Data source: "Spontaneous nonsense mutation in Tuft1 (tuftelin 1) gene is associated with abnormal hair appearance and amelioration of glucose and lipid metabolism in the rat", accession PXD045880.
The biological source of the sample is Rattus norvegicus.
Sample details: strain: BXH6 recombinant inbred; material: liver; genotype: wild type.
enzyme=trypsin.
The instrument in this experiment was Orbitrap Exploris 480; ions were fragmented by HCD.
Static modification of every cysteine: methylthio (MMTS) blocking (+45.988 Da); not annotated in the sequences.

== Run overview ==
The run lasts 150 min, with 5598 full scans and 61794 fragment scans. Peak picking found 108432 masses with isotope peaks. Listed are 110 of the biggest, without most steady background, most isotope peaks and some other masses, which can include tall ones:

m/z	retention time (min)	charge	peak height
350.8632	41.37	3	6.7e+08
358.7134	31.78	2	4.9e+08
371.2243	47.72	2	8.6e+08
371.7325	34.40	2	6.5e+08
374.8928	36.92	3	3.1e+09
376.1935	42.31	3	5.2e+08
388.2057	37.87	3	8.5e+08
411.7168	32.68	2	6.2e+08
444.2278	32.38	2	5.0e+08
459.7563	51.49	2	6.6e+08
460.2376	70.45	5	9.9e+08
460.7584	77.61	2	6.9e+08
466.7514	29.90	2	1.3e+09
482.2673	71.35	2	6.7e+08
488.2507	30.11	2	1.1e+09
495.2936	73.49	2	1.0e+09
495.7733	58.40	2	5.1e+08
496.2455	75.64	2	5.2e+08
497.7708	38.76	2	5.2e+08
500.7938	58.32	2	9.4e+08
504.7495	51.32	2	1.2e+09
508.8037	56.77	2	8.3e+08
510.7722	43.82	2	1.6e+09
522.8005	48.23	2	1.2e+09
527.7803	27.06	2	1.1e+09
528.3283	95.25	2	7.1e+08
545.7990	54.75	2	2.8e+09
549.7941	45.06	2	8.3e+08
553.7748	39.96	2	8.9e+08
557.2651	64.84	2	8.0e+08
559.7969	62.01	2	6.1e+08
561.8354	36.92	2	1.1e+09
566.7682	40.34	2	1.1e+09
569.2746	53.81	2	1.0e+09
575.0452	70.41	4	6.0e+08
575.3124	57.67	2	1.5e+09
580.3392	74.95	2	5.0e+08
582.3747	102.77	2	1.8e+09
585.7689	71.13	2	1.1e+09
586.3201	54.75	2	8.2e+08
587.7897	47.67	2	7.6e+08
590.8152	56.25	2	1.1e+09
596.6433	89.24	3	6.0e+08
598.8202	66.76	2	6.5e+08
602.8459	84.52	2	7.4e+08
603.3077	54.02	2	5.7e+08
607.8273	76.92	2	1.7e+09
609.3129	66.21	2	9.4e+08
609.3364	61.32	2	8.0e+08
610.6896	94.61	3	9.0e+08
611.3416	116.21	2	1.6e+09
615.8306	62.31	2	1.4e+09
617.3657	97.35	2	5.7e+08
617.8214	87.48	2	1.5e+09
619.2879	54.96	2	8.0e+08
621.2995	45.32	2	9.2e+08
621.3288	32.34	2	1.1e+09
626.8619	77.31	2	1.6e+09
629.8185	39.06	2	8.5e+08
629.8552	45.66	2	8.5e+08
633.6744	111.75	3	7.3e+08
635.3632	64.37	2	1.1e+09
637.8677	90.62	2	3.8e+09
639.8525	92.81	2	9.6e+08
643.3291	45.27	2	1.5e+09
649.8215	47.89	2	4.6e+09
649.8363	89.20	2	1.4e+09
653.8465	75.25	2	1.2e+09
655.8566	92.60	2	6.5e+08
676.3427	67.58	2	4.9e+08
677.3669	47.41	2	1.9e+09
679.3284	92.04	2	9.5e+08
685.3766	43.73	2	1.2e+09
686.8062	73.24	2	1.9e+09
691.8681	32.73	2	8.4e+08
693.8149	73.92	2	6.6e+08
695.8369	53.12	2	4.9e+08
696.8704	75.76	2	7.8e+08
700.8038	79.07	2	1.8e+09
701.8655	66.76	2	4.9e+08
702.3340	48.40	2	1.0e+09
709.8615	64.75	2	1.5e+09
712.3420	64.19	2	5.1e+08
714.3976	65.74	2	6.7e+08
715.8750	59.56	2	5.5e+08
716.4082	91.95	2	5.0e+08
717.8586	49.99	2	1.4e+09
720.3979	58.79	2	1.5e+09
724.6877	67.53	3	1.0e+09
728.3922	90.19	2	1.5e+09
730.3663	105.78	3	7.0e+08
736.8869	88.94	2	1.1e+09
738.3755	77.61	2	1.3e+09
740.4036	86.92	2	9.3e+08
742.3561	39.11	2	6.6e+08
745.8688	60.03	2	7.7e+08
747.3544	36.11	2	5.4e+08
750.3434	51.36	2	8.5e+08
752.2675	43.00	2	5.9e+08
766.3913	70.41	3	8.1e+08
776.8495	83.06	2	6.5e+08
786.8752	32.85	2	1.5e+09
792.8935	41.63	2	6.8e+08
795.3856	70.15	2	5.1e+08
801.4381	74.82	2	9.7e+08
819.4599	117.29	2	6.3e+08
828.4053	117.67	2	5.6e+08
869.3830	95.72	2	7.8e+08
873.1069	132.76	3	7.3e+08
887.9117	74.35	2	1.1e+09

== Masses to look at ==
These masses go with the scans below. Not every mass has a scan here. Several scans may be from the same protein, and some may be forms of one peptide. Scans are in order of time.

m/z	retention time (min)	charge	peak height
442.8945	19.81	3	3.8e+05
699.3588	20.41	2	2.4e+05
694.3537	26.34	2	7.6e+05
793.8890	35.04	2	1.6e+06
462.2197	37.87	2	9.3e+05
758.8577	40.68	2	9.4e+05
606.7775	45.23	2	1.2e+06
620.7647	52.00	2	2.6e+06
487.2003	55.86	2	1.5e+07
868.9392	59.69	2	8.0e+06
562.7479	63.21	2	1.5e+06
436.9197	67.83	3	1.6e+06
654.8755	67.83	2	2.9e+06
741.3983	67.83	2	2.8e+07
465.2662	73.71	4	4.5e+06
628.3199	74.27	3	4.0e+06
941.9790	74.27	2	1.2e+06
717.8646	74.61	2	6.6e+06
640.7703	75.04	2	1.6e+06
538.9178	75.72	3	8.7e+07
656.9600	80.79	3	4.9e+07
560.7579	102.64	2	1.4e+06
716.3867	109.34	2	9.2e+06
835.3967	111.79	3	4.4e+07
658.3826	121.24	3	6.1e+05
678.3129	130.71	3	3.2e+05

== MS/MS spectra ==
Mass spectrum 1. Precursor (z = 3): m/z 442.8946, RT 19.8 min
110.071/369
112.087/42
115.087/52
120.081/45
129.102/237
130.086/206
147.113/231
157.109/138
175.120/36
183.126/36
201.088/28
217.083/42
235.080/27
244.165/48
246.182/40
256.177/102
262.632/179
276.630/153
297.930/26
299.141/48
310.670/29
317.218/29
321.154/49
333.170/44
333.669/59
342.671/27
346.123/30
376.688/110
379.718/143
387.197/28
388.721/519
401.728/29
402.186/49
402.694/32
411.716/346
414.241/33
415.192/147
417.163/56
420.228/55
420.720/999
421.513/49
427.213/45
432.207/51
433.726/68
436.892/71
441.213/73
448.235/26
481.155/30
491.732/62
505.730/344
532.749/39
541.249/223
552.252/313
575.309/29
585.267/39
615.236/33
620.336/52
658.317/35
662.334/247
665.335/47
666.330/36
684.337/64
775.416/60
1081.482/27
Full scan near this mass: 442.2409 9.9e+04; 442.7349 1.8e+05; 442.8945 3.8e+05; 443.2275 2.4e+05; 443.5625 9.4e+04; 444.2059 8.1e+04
Interpreted peaks: [(110.07, "immonium H"), (112.09, "immonium R-NH3"), (129.10, "y1-H2O"), (130.09, "y1-NH3"), (147.11, "y1"), (201.09, "internal EA"), (217.08, "internal SE"), (246.18, "y2"), (276.63, "b4++"), (317.22, "y3"), (333.17, "b5++"), (346.12, "internal SEE"), (376.69, "b6++"), (387.20, "a3"), (415.19, "b3"), (417.16, "internal SEEA"), (432.21, "b7-H2O++"), (436.89, "p-H2O+++"), (441.21, "b7++"), (448.24, "y8-NH3++"), (505.73, "b8++"), (541.25, "b9++"), (552.25, "b4"), (575.31, "y5"), (662.33, "y6"), (665.34, "b5"), (775.42, "y7"), (1081.48, "b9")]
Assignment: REEHLSEEAVK
Certainty: secure, 99%
Not ruled out: n/a
Protein: Aftiphilin (Aftph, A0A8I5ZX25)

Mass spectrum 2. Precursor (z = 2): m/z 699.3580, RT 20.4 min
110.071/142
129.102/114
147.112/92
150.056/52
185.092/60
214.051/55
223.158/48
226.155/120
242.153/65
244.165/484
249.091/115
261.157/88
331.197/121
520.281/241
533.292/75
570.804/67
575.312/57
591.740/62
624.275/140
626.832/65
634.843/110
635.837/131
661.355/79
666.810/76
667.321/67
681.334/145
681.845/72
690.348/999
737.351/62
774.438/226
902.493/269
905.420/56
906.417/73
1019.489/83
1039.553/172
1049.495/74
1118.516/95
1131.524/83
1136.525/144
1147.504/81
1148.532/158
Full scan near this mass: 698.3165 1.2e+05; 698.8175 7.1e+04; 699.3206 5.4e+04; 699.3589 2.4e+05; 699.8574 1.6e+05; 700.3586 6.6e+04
Interpreted peaks: [(110.07, "immonium H"), (129.10, "y1-H2O"), (147.11, "y1"), (185.09, "internal SP"), (226.16, "y2-H2O"), (244.17, "y2"), (331.20, "y3"), (520.28, "y9++"), (533.29, "y5"), (570.80, "y10++"), (624.28, "b6"), (661.36, "y6"), (690.35, "p-H2O++"), (737.35, "b7"), (774.44, "y7"), (902.49, "y8"), (1039.55, "y9"), (1049.50, "b10-H2O"), (1136.53, "b11-H2O")]
Assignment: EGATHQLQTTSPK
Certainty: secure, 99%
Not ruled out: n/a
Protein: RNA binding motif protein 26 (Rbm26, D3ZRC3)

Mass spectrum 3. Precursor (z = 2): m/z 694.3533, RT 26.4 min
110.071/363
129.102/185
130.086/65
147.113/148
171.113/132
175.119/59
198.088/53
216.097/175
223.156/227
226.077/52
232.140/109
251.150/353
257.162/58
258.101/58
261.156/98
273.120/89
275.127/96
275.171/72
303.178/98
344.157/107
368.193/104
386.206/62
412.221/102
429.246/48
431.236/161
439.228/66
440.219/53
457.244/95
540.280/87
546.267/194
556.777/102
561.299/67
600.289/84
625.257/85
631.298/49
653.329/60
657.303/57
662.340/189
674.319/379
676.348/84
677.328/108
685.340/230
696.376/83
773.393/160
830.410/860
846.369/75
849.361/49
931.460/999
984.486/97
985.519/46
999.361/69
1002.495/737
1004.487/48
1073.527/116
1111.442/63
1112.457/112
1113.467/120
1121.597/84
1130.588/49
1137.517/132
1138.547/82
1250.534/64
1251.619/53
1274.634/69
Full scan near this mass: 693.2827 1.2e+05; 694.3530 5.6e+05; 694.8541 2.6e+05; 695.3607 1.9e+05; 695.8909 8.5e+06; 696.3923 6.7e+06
Interpreted peaks: [(171.11, "b2"), (175.12, "y1"), (198.09, "internal SQ-H2O"), (216.10, "internal SQ"), (232.14, "y2"), (273.12, "internal GSQ"), (303.18, "y3"), (344.16, "internal GSQA"), (368.19, "b4-H2O"), (386.21, "b4"), (429.25, "a5"), (431.24, "y4"), (439.23, "b5-H2O"), (440.22, "b5-NH3"), (457.24, "b5"), (540.28, "b6-H2O"), (546.27, "y5"), (556.78, "y11-H2O++"), (600.29, "y12-H2O++"), (657.30, "y6-NH3"), (674.32, "y6"), (685.34, "p-H2O++"), (696.38, "b8-H2O"), (773.39, "y7"), (830.41, "y8"), (931.46, "y9"), (984.49, "y10-H2O"), (1002.50, "y10"), (1138.55, "b12-H2O")]
Assignment: LGSQATGVQDQAGR
Certainty: secure, 99%
Not ruled out: n/a
Protein: Laminin subunit alpha-5 (Lama5, F1MAN8)

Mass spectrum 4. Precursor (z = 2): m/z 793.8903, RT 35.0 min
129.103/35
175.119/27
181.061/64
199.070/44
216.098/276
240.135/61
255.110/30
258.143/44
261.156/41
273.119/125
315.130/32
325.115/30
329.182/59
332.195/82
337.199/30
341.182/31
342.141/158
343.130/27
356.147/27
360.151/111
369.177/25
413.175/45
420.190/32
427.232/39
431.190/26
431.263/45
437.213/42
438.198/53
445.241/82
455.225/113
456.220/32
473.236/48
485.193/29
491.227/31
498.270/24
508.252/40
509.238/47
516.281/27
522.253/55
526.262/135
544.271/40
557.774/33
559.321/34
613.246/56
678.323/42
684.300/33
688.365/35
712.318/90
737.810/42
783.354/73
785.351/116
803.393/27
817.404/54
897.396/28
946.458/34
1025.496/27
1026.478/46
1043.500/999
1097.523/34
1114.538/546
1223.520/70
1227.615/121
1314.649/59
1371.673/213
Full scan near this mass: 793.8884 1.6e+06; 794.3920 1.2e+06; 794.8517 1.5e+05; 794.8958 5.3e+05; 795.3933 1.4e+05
Interpreted peaks: [(129.10, "y1-H2O"), (199.07, "b2-NH3"), (216.10, "b2"), (240.14, "internal GSI-H2O"), (255.11, "b3-H2O"), (258.14, "internal GSI"), (261.16, "y2"), (273.12, "b3"), (329.18, "internal GSIA"), (332.20, "y3"), (342.14, "b4-H2O"), (356.15, "internal PEE"), (360.15, "b4"), (431.26, "y4"), (445.24, "a5"), (455.23, "b5-H2O"), (473.24, "b5"), (516.28, "a6"), (522.25, "y9++"), (526.26, "b6-H2O"), (544.27, "b6"), (557.77, "y10++"), (559.32, "y5"), (613.25, "internal PEEEQ"), (688.37, "y6"), (712.32, "internal PEEEQV"), (817.40, "y7"), (1025.50, "y9-H2O"), (1026.48, "y9-NH3"), (1043.50, "y9"), (1114.54, "y10"), (1227.62, "y11"), (1314.65, "y12"), (1371.67, "y13")]
Assignment: SQGSIAPEEEQVANK
Certainty: secure, 99%
Not ruled out: n/a
Protein: SWI/SNF-related matrix-associated actin-dependent regulator of chromatin subfamily E member 1 (Smarce1, Q56A18)

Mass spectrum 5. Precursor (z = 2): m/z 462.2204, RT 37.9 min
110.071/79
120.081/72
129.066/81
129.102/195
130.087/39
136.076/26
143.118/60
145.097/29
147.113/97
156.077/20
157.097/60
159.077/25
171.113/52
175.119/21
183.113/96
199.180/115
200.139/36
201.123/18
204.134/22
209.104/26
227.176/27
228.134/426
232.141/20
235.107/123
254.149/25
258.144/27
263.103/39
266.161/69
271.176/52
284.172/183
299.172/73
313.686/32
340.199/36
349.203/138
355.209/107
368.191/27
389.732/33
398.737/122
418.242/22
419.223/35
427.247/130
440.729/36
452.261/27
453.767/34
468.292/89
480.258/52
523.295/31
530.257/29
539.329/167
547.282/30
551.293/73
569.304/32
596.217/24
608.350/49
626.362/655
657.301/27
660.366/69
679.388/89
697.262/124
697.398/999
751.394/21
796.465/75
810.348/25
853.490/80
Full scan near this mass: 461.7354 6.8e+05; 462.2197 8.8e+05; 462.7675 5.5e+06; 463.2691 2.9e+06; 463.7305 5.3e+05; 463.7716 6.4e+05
Interpreted peaks: [(129.10, "y1-H2O"), (130.09, "y1-NH3"), (147.11, "y1"), (199.18, "a2"), (227.18, "b2"), (258.14, "y2-NH3"), (596.22, "y5"), (697.26, "y6"), (810.35, "y7")]
Assignment: LLTGDCQK
Certainty: probable, 90%
Not ruled out: n/a
Protein: Glutamate-rich WD repeat-containing protein 1 (Grwd1, Q5XI13)

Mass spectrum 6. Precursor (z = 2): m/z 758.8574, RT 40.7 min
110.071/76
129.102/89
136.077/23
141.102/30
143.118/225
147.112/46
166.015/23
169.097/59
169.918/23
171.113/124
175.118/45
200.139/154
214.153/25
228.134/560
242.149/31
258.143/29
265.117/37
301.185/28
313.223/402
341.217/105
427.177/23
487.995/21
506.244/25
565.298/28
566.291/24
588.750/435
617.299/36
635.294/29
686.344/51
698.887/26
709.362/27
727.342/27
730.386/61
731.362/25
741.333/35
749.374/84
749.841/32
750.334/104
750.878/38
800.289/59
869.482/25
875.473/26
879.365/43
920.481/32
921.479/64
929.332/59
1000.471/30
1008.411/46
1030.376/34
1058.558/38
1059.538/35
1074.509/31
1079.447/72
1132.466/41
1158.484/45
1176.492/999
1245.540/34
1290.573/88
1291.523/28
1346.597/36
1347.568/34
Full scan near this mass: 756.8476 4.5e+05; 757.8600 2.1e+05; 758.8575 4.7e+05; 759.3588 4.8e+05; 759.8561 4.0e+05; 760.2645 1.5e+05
Interpreted peaks: [(129.10, "y1-H2O"), (141.10, "internal PA-CO"), (143.12, "a2"), (147.11, "y1"), (169.10, "internal PA"), (171.11, "b2"), (200.14, "a3"), (228.13, "b3"), (242.15, "internal AGI"), (313.22, "a4"), (341.22, "b4"), (506.24, "y4"), (588.75, "y10++"), (635.29, "y5"), (749.37, "b8-H2O"), (749.84, "p-H2O++"), (750.33, "p-NH3++"), (879.37, "y7"), (1008.41, "y8"), (1079.45, "y9"), (1158.48, "y10-H2O"), (1176.49, "y10"), (1346.60, "y12")]
Assignment: VAGIPAEEDEEETK
Certainty: secure, 99%
Not ruled out: n/a
Protein: Coilin (Coil, A0ABK0LLE4)

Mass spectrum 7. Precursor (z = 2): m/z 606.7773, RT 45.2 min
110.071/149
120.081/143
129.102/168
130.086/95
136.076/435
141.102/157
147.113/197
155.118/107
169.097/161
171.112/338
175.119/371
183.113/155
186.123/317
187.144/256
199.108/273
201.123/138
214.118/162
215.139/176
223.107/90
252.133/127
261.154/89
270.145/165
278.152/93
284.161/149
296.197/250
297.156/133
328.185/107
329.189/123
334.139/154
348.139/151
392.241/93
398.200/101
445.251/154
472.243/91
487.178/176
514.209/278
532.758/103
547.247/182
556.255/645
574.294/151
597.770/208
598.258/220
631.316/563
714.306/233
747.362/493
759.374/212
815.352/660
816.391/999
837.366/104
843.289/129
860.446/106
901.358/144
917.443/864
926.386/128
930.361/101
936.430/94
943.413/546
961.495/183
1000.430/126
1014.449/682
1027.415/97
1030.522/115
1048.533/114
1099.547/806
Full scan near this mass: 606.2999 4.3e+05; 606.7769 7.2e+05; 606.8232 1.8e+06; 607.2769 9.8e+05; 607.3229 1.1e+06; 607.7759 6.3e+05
Interpreted peaks: [(136.08, "immonium Y"), (171.11, "a2"), (175.12, "y1"), (199.11, "b2"), (252.13, "b3-H2O"), (270.15, "b3"), (297.16, "internal PAQ"), (398.20, "b4"), (487.18, "y3"), (547.25, "y9-H2O++"), (556.26, "y9++"), (597.77, "p-H2O++"), (714.31, "y5"), (815.35, "y6"), (926.39, "y7-NH3"), (943.41, "y7"), (1014.45, "y8")]
Assignment: TPAQTNIYCR
Certainty: secure, 99%
Not ruled out: n/a
Protein: PML nuclear body scaffold (Pml, F1M589)

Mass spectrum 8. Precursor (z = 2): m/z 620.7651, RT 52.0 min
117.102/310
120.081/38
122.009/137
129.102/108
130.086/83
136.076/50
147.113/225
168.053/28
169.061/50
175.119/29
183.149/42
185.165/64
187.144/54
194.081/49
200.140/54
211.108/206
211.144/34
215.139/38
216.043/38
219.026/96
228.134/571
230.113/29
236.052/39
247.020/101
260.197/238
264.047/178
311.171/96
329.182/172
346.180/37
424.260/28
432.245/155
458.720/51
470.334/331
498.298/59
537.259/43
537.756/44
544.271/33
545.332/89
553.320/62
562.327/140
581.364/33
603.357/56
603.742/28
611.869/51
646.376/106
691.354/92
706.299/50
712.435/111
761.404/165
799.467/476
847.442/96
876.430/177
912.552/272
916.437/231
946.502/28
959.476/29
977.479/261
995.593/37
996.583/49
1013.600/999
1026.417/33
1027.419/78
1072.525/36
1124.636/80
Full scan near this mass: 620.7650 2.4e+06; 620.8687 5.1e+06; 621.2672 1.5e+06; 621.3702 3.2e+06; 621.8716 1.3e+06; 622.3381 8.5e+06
Interpreted peaks: [(122.01, "a1"), (129.10, "y1-H2O"), (130.09, "y1-NH3"), (147.11, "y1"), (236.05, "a2"), (247.02, "b2-NH3"), (260.20, "y2"), (264.05, "b2"), (432.25, "y4"), (537.26, "y10-H2O++"), (537.76, "y10-NH3++"), (545.33, "y5"), (646.38, "y6"), (761.40, "y7"), (876.43, "y8"), (959.48, "y9-H2O"), (977.48, "y9")]
Assignment: CNTDDTIGDLK
Certainty: secure, 99%
Not ruled out: n/a
Protein: Ubiquitin-like protein 5 (Ubl5, A0ABK0LJN3)
Probable co-eluting peptide: VQTLSNQPLLK, 2+, precursor 620.87. Ions: b2 228.13, b3 329.18, y4 470.33, y6 712.44, y7 799.47, y8 912.55, y9 1013.60

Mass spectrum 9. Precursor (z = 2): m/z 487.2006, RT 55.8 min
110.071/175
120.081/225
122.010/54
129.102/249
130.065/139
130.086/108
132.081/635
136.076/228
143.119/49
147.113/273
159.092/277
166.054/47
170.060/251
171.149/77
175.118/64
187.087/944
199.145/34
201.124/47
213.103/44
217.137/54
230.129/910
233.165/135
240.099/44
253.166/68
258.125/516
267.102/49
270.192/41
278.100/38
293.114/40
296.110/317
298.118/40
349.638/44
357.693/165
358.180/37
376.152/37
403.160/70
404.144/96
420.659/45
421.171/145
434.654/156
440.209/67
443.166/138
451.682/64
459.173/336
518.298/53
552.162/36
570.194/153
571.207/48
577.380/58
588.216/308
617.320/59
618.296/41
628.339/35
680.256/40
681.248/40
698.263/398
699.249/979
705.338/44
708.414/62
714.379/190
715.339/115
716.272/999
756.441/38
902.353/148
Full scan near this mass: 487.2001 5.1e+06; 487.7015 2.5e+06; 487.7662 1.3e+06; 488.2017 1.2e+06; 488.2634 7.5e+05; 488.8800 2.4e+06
Interpreted peaks: [(129.10, "y1-H2O"), (130.09, "y1-NH3"), (136.08, "immonium Y"), (147.11, "y1"), (159.09, "immonium W"), (230.13, "a2"), (258.13, "b2"), (278.10, "y2-H2O"), (293.11, "internal EY"), (296.11, "y2"), (349.64, "y5-H2O++"), (403.16, "internal QEY-H2O"), (421.17, "internal QEY"), (443.17, "y6-NH3++"), (451.68, "y6++"), (459.17, "y3"), (588.22, "y4"), (698.26, "y5-H2O"), (699.25, "y5-NH3"), (716.27, "y5"), (902.35, "y6")]
Assignment: AWQEYCK
Certainty: secure, 99%
Not ruled out: n/a
Protein: Delta(14)-sterol reductase TM7SF2 (Tm7sf2, A6HZC6)

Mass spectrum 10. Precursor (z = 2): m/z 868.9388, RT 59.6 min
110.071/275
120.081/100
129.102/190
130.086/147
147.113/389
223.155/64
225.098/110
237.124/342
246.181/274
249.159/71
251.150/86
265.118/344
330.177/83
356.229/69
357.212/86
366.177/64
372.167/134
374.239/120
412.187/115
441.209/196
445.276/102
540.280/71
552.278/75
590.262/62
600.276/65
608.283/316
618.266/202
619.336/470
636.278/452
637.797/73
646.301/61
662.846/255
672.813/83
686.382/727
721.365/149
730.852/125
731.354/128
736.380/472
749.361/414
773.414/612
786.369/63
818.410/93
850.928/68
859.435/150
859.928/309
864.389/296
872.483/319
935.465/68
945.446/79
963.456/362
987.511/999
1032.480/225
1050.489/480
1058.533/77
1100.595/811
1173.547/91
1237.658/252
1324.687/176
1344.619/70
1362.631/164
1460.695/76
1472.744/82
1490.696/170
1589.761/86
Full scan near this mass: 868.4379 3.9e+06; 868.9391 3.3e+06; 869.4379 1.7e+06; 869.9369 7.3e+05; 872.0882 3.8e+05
Interpreted peaks: [(110.07, "immonium H"), (120.08, "immonium F"), (129.10, "y1-H2O"), (130.09, "y1-NH3"), (147.11, "y1"), (223.16, "internal HI-CO"), (225.10, "internal SH"), (237.12, "a2"), (246.18, "y2"), (251.15, "internal HI"), (265.12, "b2"), (356.23, "y3-H2O"), (357.21, "y3-NH3"), (366.18, "internal HID"), (372.17, "internal FSH"), (374.24, "y3"), (412.19, "b3"), (441.21, "internal PGSAQ"), (445.28, "y4"), (540.28, "internal PGSAQV"), (608.28, "a5"), (618.27, "b5-H2O"), (619.34, "y12++"), (636.28, "b5"), (646.30, "b12++"), (662.85, "y13++"), (672.81, "b13-H2O++"), (686.38, "y7"), (721.37, "a6"), (731.35, "b6-H2O"), (736.38, "y14++"), (749.36, "b6"), (773.41, "y8"), (859.44, "p-H2O++"), (859.93, "p-NH3++"), (864.39, "b7"), (872.48, "y9"), (935.47, "a8"), (945.45, "b8-H2O"), (963.46, "b8"), (987.51, "y10"), (1032.48, "b9-H2O"), (1050.49, "b9"), (1100.60, "y11"), (1237.66, "y12"), (1324.69, "y13"), (1344.62, "b13-H2O"), (1362.63, "b13"), (1490.70, "b14"), (1589.76, "b15")]
Assignment: TYFSHIDVSPGSAQVK as its M+1 isotope
Certainty: probable, 90%
Not ruled out: n/a

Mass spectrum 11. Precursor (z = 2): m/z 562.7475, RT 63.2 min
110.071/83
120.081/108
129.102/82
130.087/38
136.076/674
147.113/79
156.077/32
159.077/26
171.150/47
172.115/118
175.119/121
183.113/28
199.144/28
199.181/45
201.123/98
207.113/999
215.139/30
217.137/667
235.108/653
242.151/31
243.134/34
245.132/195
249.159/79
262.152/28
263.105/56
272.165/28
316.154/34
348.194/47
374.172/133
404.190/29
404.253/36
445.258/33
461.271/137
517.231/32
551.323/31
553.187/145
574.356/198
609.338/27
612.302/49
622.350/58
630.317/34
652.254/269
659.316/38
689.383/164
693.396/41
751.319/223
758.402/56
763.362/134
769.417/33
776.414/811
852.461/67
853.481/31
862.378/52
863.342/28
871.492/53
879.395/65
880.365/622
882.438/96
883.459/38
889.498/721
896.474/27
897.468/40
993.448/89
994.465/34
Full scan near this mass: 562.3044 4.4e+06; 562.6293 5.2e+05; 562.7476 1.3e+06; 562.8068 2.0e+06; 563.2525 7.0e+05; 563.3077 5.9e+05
Interpreted peaks: [(175.12, "y1"), (217.14, "a2"), (245.13, "b2"), (374.17, "b3"), (404.19, "y3"), (553.19, "y4"), (652.25, "y5"), (751.32, "y6"), (863.34, "y7-NH3"), (880.37, "y7"), (993.45, "y8")]
Assignment: MIEVVCNDR
Certainty: secure, 99%
Not ruled out: n/a
Protein: Ubiquitin-like protein 5 (Ubl5, A0ABK0LJN3)

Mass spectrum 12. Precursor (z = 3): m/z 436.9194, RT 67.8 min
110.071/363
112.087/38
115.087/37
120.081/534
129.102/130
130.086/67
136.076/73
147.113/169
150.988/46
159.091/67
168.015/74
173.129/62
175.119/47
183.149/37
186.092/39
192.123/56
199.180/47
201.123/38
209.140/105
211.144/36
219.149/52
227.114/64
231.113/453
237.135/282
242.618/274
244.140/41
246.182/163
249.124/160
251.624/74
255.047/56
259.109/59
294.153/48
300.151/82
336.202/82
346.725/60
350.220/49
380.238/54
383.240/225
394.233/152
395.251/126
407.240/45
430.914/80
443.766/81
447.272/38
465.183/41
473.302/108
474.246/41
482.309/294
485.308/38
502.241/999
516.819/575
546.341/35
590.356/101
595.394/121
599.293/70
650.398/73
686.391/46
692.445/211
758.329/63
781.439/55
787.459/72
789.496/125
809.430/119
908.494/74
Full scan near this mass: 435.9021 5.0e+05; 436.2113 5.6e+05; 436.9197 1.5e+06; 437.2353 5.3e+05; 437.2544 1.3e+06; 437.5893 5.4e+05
Interpreted peaks: [(110.07, "immonium H"), (112.09, "immonium R-NH3"), (120.08, "immonium F"), (129.10, "y1-H2O"), (130.09, "y1-NH3"), (147.11, "y1"), (183.15, "internal PL-CO"), (192.12, "y3++"), (209.14, "internal VH-CO"), (211.14, "internal PL"), (237.14, "internal VH"), (244.14, "internal SR"), (246.18, "y2"), (249.12, "a2"), (251.62, "b4-H2O++"), (259.11, "b2-H2O"), (300.15, "b5-H2O++"), (336.20, "internal VHV"), (346.73, "y6++"), (350.22, "internal LVH"), (383.24, "y3"), (395.25, "y7++"), (430.91, "p-H2O+++"), (447.27, "internal PLVH"), (473.30, "y8++"), (482.31, "y4"), (502.24, "b4-H2O"), (516.82, "y9++"), (546.34, "internal PLVHV"), (590.36, "y10++"), (595.39, "y5"), (599.29, "b5-H2O"), (692.45, "y6"), (789.50, "y7"), (809.43, "b7-H2O"), (908.49, "b8-H2O")]
Assignment: EFSRPPLVHVK
Certainty: secure, 99%
Not ruled out: n/a
Protein: Sulfotransferase 1A1 (Sult1a1, P17988)

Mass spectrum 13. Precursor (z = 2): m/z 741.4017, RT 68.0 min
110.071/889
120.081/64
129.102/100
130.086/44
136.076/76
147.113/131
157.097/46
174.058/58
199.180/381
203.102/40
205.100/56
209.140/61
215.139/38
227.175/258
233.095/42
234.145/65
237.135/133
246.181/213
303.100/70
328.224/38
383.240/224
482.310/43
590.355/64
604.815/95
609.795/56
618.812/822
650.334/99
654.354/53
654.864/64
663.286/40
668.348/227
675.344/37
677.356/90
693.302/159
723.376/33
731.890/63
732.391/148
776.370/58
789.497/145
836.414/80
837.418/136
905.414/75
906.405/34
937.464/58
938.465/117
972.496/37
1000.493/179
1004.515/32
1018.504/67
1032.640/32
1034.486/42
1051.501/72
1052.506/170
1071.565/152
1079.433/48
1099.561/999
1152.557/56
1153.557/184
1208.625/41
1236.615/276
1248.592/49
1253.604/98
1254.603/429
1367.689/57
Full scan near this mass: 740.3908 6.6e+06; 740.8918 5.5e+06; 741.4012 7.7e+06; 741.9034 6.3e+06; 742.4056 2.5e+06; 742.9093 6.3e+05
Against scan 12, this peptide measures about 173.05 Da heavier. Shared peaks include scan 12's y1, y2, y3, y4, y7 and y10++.
Interpreted peaks: [(110.07, "immonium H"), (120.08, "immonium F"), (129.10, "y1-H2O"), (130.09, "y1-NH3"), (147.11, "y1"), (174.06, "b1"), (209.14, "internal VH-CO"), (237.14, "internal VH"), (246.18, "y2"), (303.10, "b2"), (383.24, "y3"), (482.31, "y4"), (590.36, "y10++"), (618.81, "b10++"), (668.35, "b11++"), (693.30, "b5"), (732.39, "p-H2O++"), (789.50, "y7"), (972.50, "a8"), (1000.49, "b8"), (1032.64, "y9"), (1071.57, "a9"), (1099.56, "b9"), (1208.63, "a10"), (1236.62, "b10")]
Assignment: (+42.01)-MEFSRPPLVHVK
Certainty: secure, 99%
Not ruled out: n/a
Protein: Sulfotransferase 1A1 (Sult1a1, P17988)
Probable co-eluting peptide: ILTTNTWSSELSK, 2+, precursor 740.39. Ions: b2 227.18, y2 234.15, b3 328.22, y6 650.33, y7 836.41, y8 937.46, y9 1051.50, y10 1152.56, y11 1253.60

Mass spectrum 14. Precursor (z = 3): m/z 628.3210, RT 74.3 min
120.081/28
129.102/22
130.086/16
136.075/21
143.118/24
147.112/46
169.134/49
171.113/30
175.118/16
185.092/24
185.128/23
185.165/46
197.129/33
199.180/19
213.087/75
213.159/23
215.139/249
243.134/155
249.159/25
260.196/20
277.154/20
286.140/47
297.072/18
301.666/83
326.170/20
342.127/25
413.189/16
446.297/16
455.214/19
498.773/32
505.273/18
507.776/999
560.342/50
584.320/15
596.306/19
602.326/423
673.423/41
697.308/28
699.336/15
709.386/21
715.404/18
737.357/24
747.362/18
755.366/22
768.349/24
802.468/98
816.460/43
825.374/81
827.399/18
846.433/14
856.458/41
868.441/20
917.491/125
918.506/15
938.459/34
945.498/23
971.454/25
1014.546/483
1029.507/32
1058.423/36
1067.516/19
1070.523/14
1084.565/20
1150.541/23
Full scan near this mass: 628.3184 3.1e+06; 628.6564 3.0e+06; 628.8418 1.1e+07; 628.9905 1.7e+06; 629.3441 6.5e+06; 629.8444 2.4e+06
Interpreted peaks: [(175.12, "y1"), (301.67, "y6++"), (505.27, "y5"), (584.32, "y6-H2O"), (602.33, "y6"), (697.31, "b7"), (715.40, "y7"), (768.35, "b8"), (816.46, "y8"), (825.37, "b9"), (938.46, "b10"), (945.50, "y9"), (1067.52, "b11"), (1150.54, "b12-H2O")]
Assignment: NPSDPSVAGLETIPTATGR
Certainty: secure, 99%
Not ruled out: n/a
Protein: Delta(14)-sterol reductase TM7SF2 (Tm7sf2, A6HZC6)
Probable co-eluting peptide: VADIFLASQYK, 2+, precursor 627.84. Ions: y1 147.11, b2 171.11, b3 286.14, y5 596.31, y6 709.39, y7 856.46, y9 1084.57

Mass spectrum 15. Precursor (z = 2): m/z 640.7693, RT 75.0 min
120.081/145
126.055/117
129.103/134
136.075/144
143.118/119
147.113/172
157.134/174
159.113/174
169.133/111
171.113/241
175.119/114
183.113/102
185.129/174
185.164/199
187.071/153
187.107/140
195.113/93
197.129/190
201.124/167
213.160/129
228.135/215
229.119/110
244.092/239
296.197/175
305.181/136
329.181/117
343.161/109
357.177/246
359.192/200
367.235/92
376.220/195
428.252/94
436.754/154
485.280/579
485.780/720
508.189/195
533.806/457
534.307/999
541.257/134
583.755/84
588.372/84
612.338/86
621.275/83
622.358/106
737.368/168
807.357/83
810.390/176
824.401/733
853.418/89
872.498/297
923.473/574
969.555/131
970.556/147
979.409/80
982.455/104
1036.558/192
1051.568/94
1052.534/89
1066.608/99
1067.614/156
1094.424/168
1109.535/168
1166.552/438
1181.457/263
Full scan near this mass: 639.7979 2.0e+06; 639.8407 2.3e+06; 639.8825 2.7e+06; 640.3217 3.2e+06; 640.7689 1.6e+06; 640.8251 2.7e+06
Interpreted peaks: [(129.10, "y1-H2O"), (147.11, "y1"), (159.11, "a2"), (187.11, "b2"), (359.19, "y3"), (508.19, "y4"), (621.28, "y5"), (807.36, "y6"), (979.41, "y8"), (1094.42, "y9"), (1181.46, "y10")]
Assignment: VSDGDWICPDK
Certainty: probable, 90%
Not ruled out: n/a
Protein: Zinc finger Ran-binding domain-containing protein 2 (Zranb2, O35986)

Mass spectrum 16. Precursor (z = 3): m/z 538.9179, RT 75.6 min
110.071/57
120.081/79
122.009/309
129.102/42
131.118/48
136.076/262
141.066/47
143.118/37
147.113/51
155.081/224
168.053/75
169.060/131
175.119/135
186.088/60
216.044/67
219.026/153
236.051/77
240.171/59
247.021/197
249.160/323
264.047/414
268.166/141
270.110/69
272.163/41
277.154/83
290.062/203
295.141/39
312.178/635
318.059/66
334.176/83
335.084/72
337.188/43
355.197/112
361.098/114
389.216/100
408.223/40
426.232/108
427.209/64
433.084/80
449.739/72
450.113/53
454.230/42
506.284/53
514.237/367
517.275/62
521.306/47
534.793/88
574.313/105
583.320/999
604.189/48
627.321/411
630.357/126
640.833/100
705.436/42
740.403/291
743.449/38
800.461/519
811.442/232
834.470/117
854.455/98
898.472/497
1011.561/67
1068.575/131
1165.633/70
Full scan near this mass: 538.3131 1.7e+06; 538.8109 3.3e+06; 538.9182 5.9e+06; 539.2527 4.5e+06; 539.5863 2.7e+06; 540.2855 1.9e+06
Interpreted peaks: [(110.07, "immonium H"), (122.01, "a1"), (155.08, "internal PG"), (175.12, "y1"), (186.09, "internal NA"), (236.05, "a2"), (247.02, "b2-NH3"), (264.05, "b2"), (268.17, "internal PGL"), (270.11, "internal DPG"), (312.18, "y2"), (318.06, "b3-NH3"), (335.08, "b3"), (355.20, "internal PGLS"), (426.23, "internal PGLSA"), (427.21, "y3"), (433.08, "b4-NH3"), (449.74, "y8++"), (450.11, "b4"), (506.28, "y9++"), (514.24, "y4"), (534.79, "y10++"), (574.31, "y11-H2O++"), (583.32, "y11++"), (604.19, "b6"), (627.32, "y5"), (640.83, "y12++"), (740.40, "y6"), (811.44, "y7"), (898.47, "y8"), (1011.56, "y9"), (1068.58, "y10"), (1165.63, "y11")]
Assignment: CNADPGLSALLSDHR
Certainty: secure, 99%
Not ruled out: n/a
Protein: Hemopexin (Hpx, P20059)
Probable co-eluting peptide: YLGLLENVR, 2+, precursor 538.81. Ions: b2 277.15, b3 334.18, y4 517.28, y5 630.36, y7 800.46

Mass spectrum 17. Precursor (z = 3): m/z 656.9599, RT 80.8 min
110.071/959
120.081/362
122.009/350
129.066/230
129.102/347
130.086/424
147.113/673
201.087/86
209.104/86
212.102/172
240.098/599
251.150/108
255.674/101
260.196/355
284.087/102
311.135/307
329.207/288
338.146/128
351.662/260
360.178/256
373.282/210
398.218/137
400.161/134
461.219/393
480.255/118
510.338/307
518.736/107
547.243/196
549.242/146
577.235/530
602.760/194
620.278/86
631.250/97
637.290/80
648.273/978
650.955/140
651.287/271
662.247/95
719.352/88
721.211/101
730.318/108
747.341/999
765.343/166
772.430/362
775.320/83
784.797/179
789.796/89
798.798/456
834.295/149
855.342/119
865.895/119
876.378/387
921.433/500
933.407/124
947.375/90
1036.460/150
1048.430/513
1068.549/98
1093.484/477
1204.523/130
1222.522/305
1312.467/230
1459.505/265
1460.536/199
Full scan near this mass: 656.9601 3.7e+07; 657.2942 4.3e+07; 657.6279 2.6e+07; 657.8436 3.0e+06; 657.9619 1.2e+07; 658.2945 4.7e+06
Interpreted peaks: [(110.07, "immonium H"), (120.08, "immonium F"), (129.10, "y1-H2O"), (130.09, "y1-NH3"), (147.11, "y1"), (201.09, "internal AE"), (209.10, "internal HA"), (212.10, "a2"), (240.10, "b2"), (251.15, "internal HI"), (255.67, "y4++"), (260.20, "y2"), (311.14, "b3"), (329.21, "y5++"), (338.15, "internal AEH"), (373.28, "y3"), (398.22, "internal FHI"), (400.16, "internal DFH"), (461.22, "y7++"), (510.34, "y4"), (518.74, "y8++"), (547.24, "y9++"), (549.24, "a5"), (577.24, "b5"), (602.76, "y10-H2O++"), (620.28, "a6"), (631.25, "b6-NH3"), (648.27, "b6"), (650.96, "p-H2O+++"), (651.29, "p-NH3+++"), (730.32, "b7-NH3"), (747.34, "b7"), (765.34, "y13++"), (772.43, "y6"), (789.80, "b14-H2O++"), (798.80, "b14++"), (855.34, "b15++"), (876.38, "b8"), (921.43, "y7"), (933.41, "b9"), (1036.46, "y8"), (1048.43, "b10"), (1093.48, "y9"), (1204.52, "y10-H2O"), (1222.52, "y10"), (1312.47, "b12"), (1459.51, "b13")]
Assignment: (-17.03)-QQAEHAVEGDCDFHILK
Certainty: secure, 99%
Not ruled out: n/a
Protein: Alpha-2-HS-glycoprotein (Ahsg, P24090)

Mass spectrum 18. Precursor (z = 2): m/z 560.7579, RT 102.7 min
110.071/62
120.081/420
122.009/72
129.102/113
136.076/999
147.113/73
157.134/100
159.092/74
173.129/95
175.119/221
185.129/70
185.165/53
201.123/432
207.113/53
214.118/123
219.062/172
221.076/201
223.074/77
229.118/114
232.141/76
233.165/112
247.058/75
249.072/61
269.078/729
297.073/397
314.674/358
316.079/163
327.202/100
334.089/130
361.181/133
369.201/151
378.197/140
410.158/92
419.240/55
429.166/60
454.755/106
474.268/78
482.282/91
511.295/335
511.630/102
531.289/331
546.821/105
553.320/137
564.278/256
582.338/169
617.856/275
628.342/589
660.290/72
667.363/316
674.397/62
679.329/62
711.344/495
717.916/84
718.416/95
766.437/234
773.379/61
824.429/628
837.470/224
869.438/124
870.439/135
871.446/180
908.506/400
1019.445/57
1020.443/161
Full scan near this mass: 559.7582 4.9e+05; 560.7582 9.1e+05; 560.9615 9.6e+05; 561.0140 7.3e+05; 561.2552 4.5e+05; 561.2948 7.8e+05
Interpreted peaks: [(120.08, "immonium F"), (122.01, "a1"), (129.10, "y1-H2O"), (147.11, "y1"), (159.09, "immonium W"), (269.08, "a2"), (297.07, "b2"), (378.20, "y4"), (410.16, "b3"), (564.28, "y5"), (711.34, "y6"), (824.43, "y7")]
Assignment: CFLFWSGSK
Certainty: probable, 90%
Not ruled out: n/a
Protein: Scavenger receptor class B member 1 (Scarb1, P97943)

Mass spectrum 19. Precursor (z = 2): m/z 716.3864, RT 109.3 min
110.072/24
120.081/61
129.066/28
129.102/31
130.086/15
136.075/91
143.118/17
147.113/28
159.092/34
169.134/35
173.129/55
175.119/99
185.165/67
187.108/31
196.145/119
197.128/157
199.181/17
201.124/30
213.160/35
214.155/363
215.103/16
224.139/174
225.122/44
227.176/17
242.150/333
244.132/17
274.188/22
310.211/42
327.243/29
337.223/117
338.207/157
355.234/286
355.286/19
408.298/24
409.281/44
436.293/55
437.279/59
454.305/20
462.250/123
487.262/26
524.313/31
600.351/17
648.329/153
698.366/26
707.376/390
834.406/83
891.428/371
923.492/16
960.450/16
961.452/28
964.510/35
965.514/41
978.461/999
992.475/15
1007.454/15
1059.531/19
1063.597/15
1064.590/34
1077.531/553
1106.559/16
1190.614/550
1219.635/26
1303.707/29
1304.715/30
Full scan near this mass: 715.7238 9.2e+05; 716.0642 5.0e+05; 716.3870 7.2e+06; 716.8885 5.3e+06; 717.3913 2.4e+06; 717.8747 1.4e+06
Interpreted peaks: [(159.09, "immonium W"), (175.12, "y1"), (185.17, "internal LV-CO"), (187.11, "internal VS"), (199.18, "internal LL-CO"), (213.16, "internal LV"), (214.16, "a2"), (224.14, "b2-H2O"), (225.12, "b2-NH3"), (227.18, "internal LL"), (242.15, "b2"), (274.19, "y2"), (327.24, "a3"), (337.22, "b3-H2O"), (338.21, "b3-NH3"), (355.23, "b3"), (436.29, "b4-H2O"), (437.28, "b4-NH3"), (454.31, "b4"), (462.25, "y4"), (524.31, "b5-NH3"), (648.33, "y5"), (707.38, "p-H2O++"), (834.41, "y6"), (891.43, "y7"), (960.45, "y8-H2O"), (978.46, "y8"), (1077.53, "y9"), (1190.61, "y10"), (1303.71, "y11"), (1304.72, "y11 M+1")]
Assignment: QLLVSGWWGMVR
Certainty: secure, 99%
Not ruled out: n/a
Protein: Delta(14)-sterol reductase TM7SF2 (Tm7sf2, A6HZC6)

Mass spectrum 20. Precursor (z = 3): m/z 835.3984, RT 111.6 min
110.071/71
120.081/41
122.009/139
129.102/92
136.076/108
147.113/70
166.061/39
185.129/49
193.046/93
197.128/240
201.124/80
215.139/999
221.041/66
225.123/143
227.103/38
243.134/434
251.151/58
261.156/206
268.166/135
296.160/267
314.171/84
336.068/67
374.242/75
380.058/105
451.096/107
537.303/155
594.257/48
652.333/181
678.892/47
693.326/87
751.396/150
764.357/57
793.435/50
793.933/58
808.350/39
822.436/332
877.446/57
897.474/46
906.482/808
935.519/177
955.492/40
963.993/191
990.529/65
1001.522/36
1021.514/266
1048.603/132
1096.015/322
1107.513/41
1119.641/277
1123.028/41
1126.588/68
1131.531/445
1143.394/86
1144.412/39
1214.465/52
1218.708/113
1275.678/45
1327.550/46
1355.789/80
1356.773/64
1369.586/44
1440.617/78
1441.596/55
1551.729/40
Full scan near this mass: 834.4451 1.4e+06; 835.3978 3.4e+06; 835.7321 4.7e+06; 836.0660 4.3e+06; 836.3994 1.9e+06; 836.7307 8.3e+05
Interpreted peaks: [(110.07, "immonium H"), (129.10, "y1-H2O"), (136.08, "immonium Y"), (147.11, "y1"), (185.13, "internal LA"), (193.05, "internal AC-CO"), (215.14, "a2"), (221.04, "internal AC"), (225.12, "b2-H2O"), (227.10, "internal PE"), (243.13, "b2"), (261.16, "y2"), (296.16, "b3-H2O"), (314.17, "b3"), (336.07, "internal ACD"), (374.24, "y3"), (380.06, "internal CDD"), (451.10, "internal ACDD"), (537.30, "y4"), (652.33, "y5"), (693.33, "internal PETEHV"), (751.40, "y6"), (793.44, "y14++"), (793.93, "y14++ M+1"), (822.44, "y7"), (897.47, "y16-H2O++"), (906.48, "y16++"), (935.52, "y8"), (955.49, "y17-NH3++"), (963.99, "y17++"), (1021.51, "y18++"), (1048.60, "y9"), (1096.02, "y19++"), (1119.64, "y10"), (1131.53, "y20++"), (1218.71, "y11")]
Assignment: ELACDDPETEHVALIAVDYLNK
Certainty: secure, 99%
Not ruled out: n/a
Protein: Alpha-2-HS-glycoprotein (Ahsg, P24090)

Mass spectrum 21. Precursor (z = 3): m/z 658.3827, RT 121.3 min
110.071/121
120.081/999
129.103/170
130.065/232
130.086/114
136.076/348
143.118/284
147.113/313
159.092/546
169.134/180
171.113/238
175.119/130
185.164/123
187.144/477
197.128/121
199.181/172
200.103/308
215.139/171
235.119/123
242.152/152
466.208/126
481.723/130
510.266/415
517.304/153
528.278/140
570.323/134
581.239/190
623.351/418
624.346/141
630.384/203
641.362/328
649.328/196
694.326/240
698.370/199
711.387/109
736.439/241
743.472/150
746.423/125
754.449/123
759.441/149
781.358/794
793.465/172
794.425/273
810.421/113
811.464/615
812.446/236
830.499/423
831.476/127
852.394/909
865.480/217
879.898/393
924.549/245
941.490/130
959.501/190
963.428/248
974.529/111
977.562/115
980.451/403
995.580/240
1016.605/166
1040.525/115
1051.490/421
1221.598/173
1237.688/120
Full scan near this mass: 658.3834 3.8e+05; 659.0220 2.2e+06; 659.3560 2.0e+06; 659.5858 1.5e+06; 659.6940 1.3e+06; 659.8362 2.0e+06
Interpreted peaks: [(110.07, "immonium H"), (120.08, "immonium F"), (136.08, "immonium Y"), (175.12, "y1"), (199.18, "a2"), (510.27, "y4"), (623.35, "y5"), (736.44, "y6"), (830.50, "b8-H2O"), (831.48, "b8-NH3"), (865.48, "y7"), (977.56, "b9-H2O"), (995.58, "b9"), (1237.69, "b11")]
Assignment: LLALHNVSFLELLTAYR
Certainty: probable, 90%
Not ruled out: n/a
Protein: PML nuclear body scaffold (Pml, F1M589)

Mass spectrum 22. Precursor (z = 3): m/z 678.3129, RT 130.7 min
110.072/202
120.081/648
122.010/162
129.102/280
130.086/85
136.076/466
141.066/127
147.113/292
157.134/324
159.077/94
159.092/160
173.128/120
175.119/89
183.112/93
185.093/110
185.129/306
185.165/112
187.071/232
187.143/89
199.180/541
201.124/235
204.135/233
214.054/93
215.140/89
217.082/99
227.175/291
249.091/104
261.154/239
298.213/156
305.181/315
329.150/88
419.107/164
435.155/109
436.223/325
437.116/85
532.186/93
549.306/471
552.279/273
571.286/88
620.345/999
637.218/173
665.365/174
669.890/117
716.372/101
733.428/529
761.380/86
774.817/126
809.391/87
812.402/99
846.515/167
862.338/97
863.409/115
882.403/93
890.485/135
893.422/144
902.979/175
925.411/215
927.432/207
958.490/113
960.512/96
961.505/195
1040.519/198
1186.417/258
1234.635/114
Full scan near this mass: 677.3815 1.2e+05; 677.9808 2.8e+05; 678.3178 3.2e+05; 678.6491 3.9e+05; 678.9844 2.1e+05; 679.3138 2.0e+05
Interpreted peaks: [(129.10, "y1-H2O"), (130.09, "y1-NH3"), (136.08, "immonium Y"), (147.11, "y1"), (159.09, "immonium W"), (204.14, "y2"), (261.15, "y3"), (329.15, "b4-H2O"), (552.28, "y5"), (665.37, "y6"), (812.40, "y7"), (862.34, "b8-H2O"), (927.43, "y8"), (1040.52, "y9")]
Assignment: SGTTWMSEILDM(+15.99)IYQGGK
Certainty: probable, 90%
Not ruled out: n/a
Protein: Sulfotransferase 1A1 (Sult1a1, P17988)
Probable co-eluting peptide: ADCTITM(+15.99)ADSDLLALMTGK, 3+, precursor 677.98. Ions: b2 187.07, y3 305.18, y4 436.22, b4 437.12, y5 549.31, y6 620.35, y7 733.43, y8 846.52, b11 1186.42, y12 1234.64

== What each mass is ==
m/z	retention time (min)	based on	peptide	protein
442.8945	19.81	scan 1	REEHLSEEAVK	Aftph
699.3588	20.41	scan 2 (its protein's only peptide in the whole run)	EGATHQLQTTSPK	Rbm26 (rests on one peptide)
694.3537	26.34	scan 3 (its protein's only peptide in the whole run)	LGSQATGVQDQAGR	Lama5 (rests on one peptide)
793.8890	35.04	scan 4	SQGSIAPEEEQVANK	Smarce1
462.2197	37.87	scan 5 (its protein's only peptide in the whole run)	LLTGDCQK	Grwd1 (rests on one peptide)
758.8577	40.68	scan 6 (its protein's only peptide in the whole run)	VAGIPAEEDEEETK	Coil (rests on one peptide)
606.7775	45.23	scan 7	TPAQTNIYCR	Pml
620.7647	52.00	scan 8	CNTDDTIGDLK	Ubl5
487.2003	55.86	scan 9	AWQEYCK	Tm7sf2
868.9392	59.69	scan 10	TYFSHIDVSPGSAQVK as its M+1 isotope	-
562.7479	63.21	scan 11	MIEVVCNDR	Ubl5
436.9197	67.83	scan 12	EFSRPPLVHVK	Sult1a1
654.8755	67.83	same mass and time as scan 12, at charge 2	EFSRPPLVHVK	Sult1a1
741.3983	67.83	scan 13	(+42.01)-MEFSRPPLVHVK	Sult1a1
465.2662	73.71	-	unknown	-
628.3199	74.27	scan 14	NPSDPSVAGLETIPTATGR	Tm7sf2
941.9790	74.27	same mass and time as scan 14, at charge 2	NPSDPSVAGLETIPTATGR	Tm7sf2
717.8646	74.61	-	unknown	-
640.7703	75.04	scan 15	VSDGDWICPDK	Zranb2
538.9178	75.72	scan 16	CNADPGLSALLSDHR	Hpx
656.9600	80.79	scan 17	(-17.03)-QQAEHAVEGDCDFHILK	Ahsg
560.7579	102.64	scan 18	CFLFWSGSK	Scarb1
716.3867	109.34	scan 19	QLLVSGWWGMVR	Tm7sf2
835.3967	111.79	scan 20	ELACDDPETEHVALIAVDYLNK	Ahsg
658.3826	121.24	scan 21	LLALHNVSFLELLTAYR	Pml
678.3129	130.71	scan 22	SGTTWMSEILDM(+15.99)IYQGGK	Sult1a1

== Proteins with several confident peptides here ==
- Scans 7 and 21: 2 peptides of PML nuclear body scaffold (Pml, F1M589). These scans cover residues 217-226 and 850-866 of its 934 residues.
- Scans 8 and 11: 2 peptides of Ubiquitin-like protein 5 (Ubl5, A0ABK0LJN3). These scans cover residues 1-9 and 18-28 of its 75 residues.
- Scans 9, 14 and 19: 3 peptides of Delta(14)-sterol reductase TM7SF2 (Tm7sf2, A6HZC6). These scans cover residues 317-347 and 401-407 of its 418 residues.
- Scans 12, 13 and 22: 3 peptides of Sulfotransferase 1A1 (Sult1a1, P17988). These scans cover residues 1-12 and 45-62 of its 291 residues.
- Scans 17 and 20: 2 peptides of Alpha-2-HS-glycoprotein (Ahsg, P24090). These scans cover residues 29-50 and 104-120 of its 352 residues.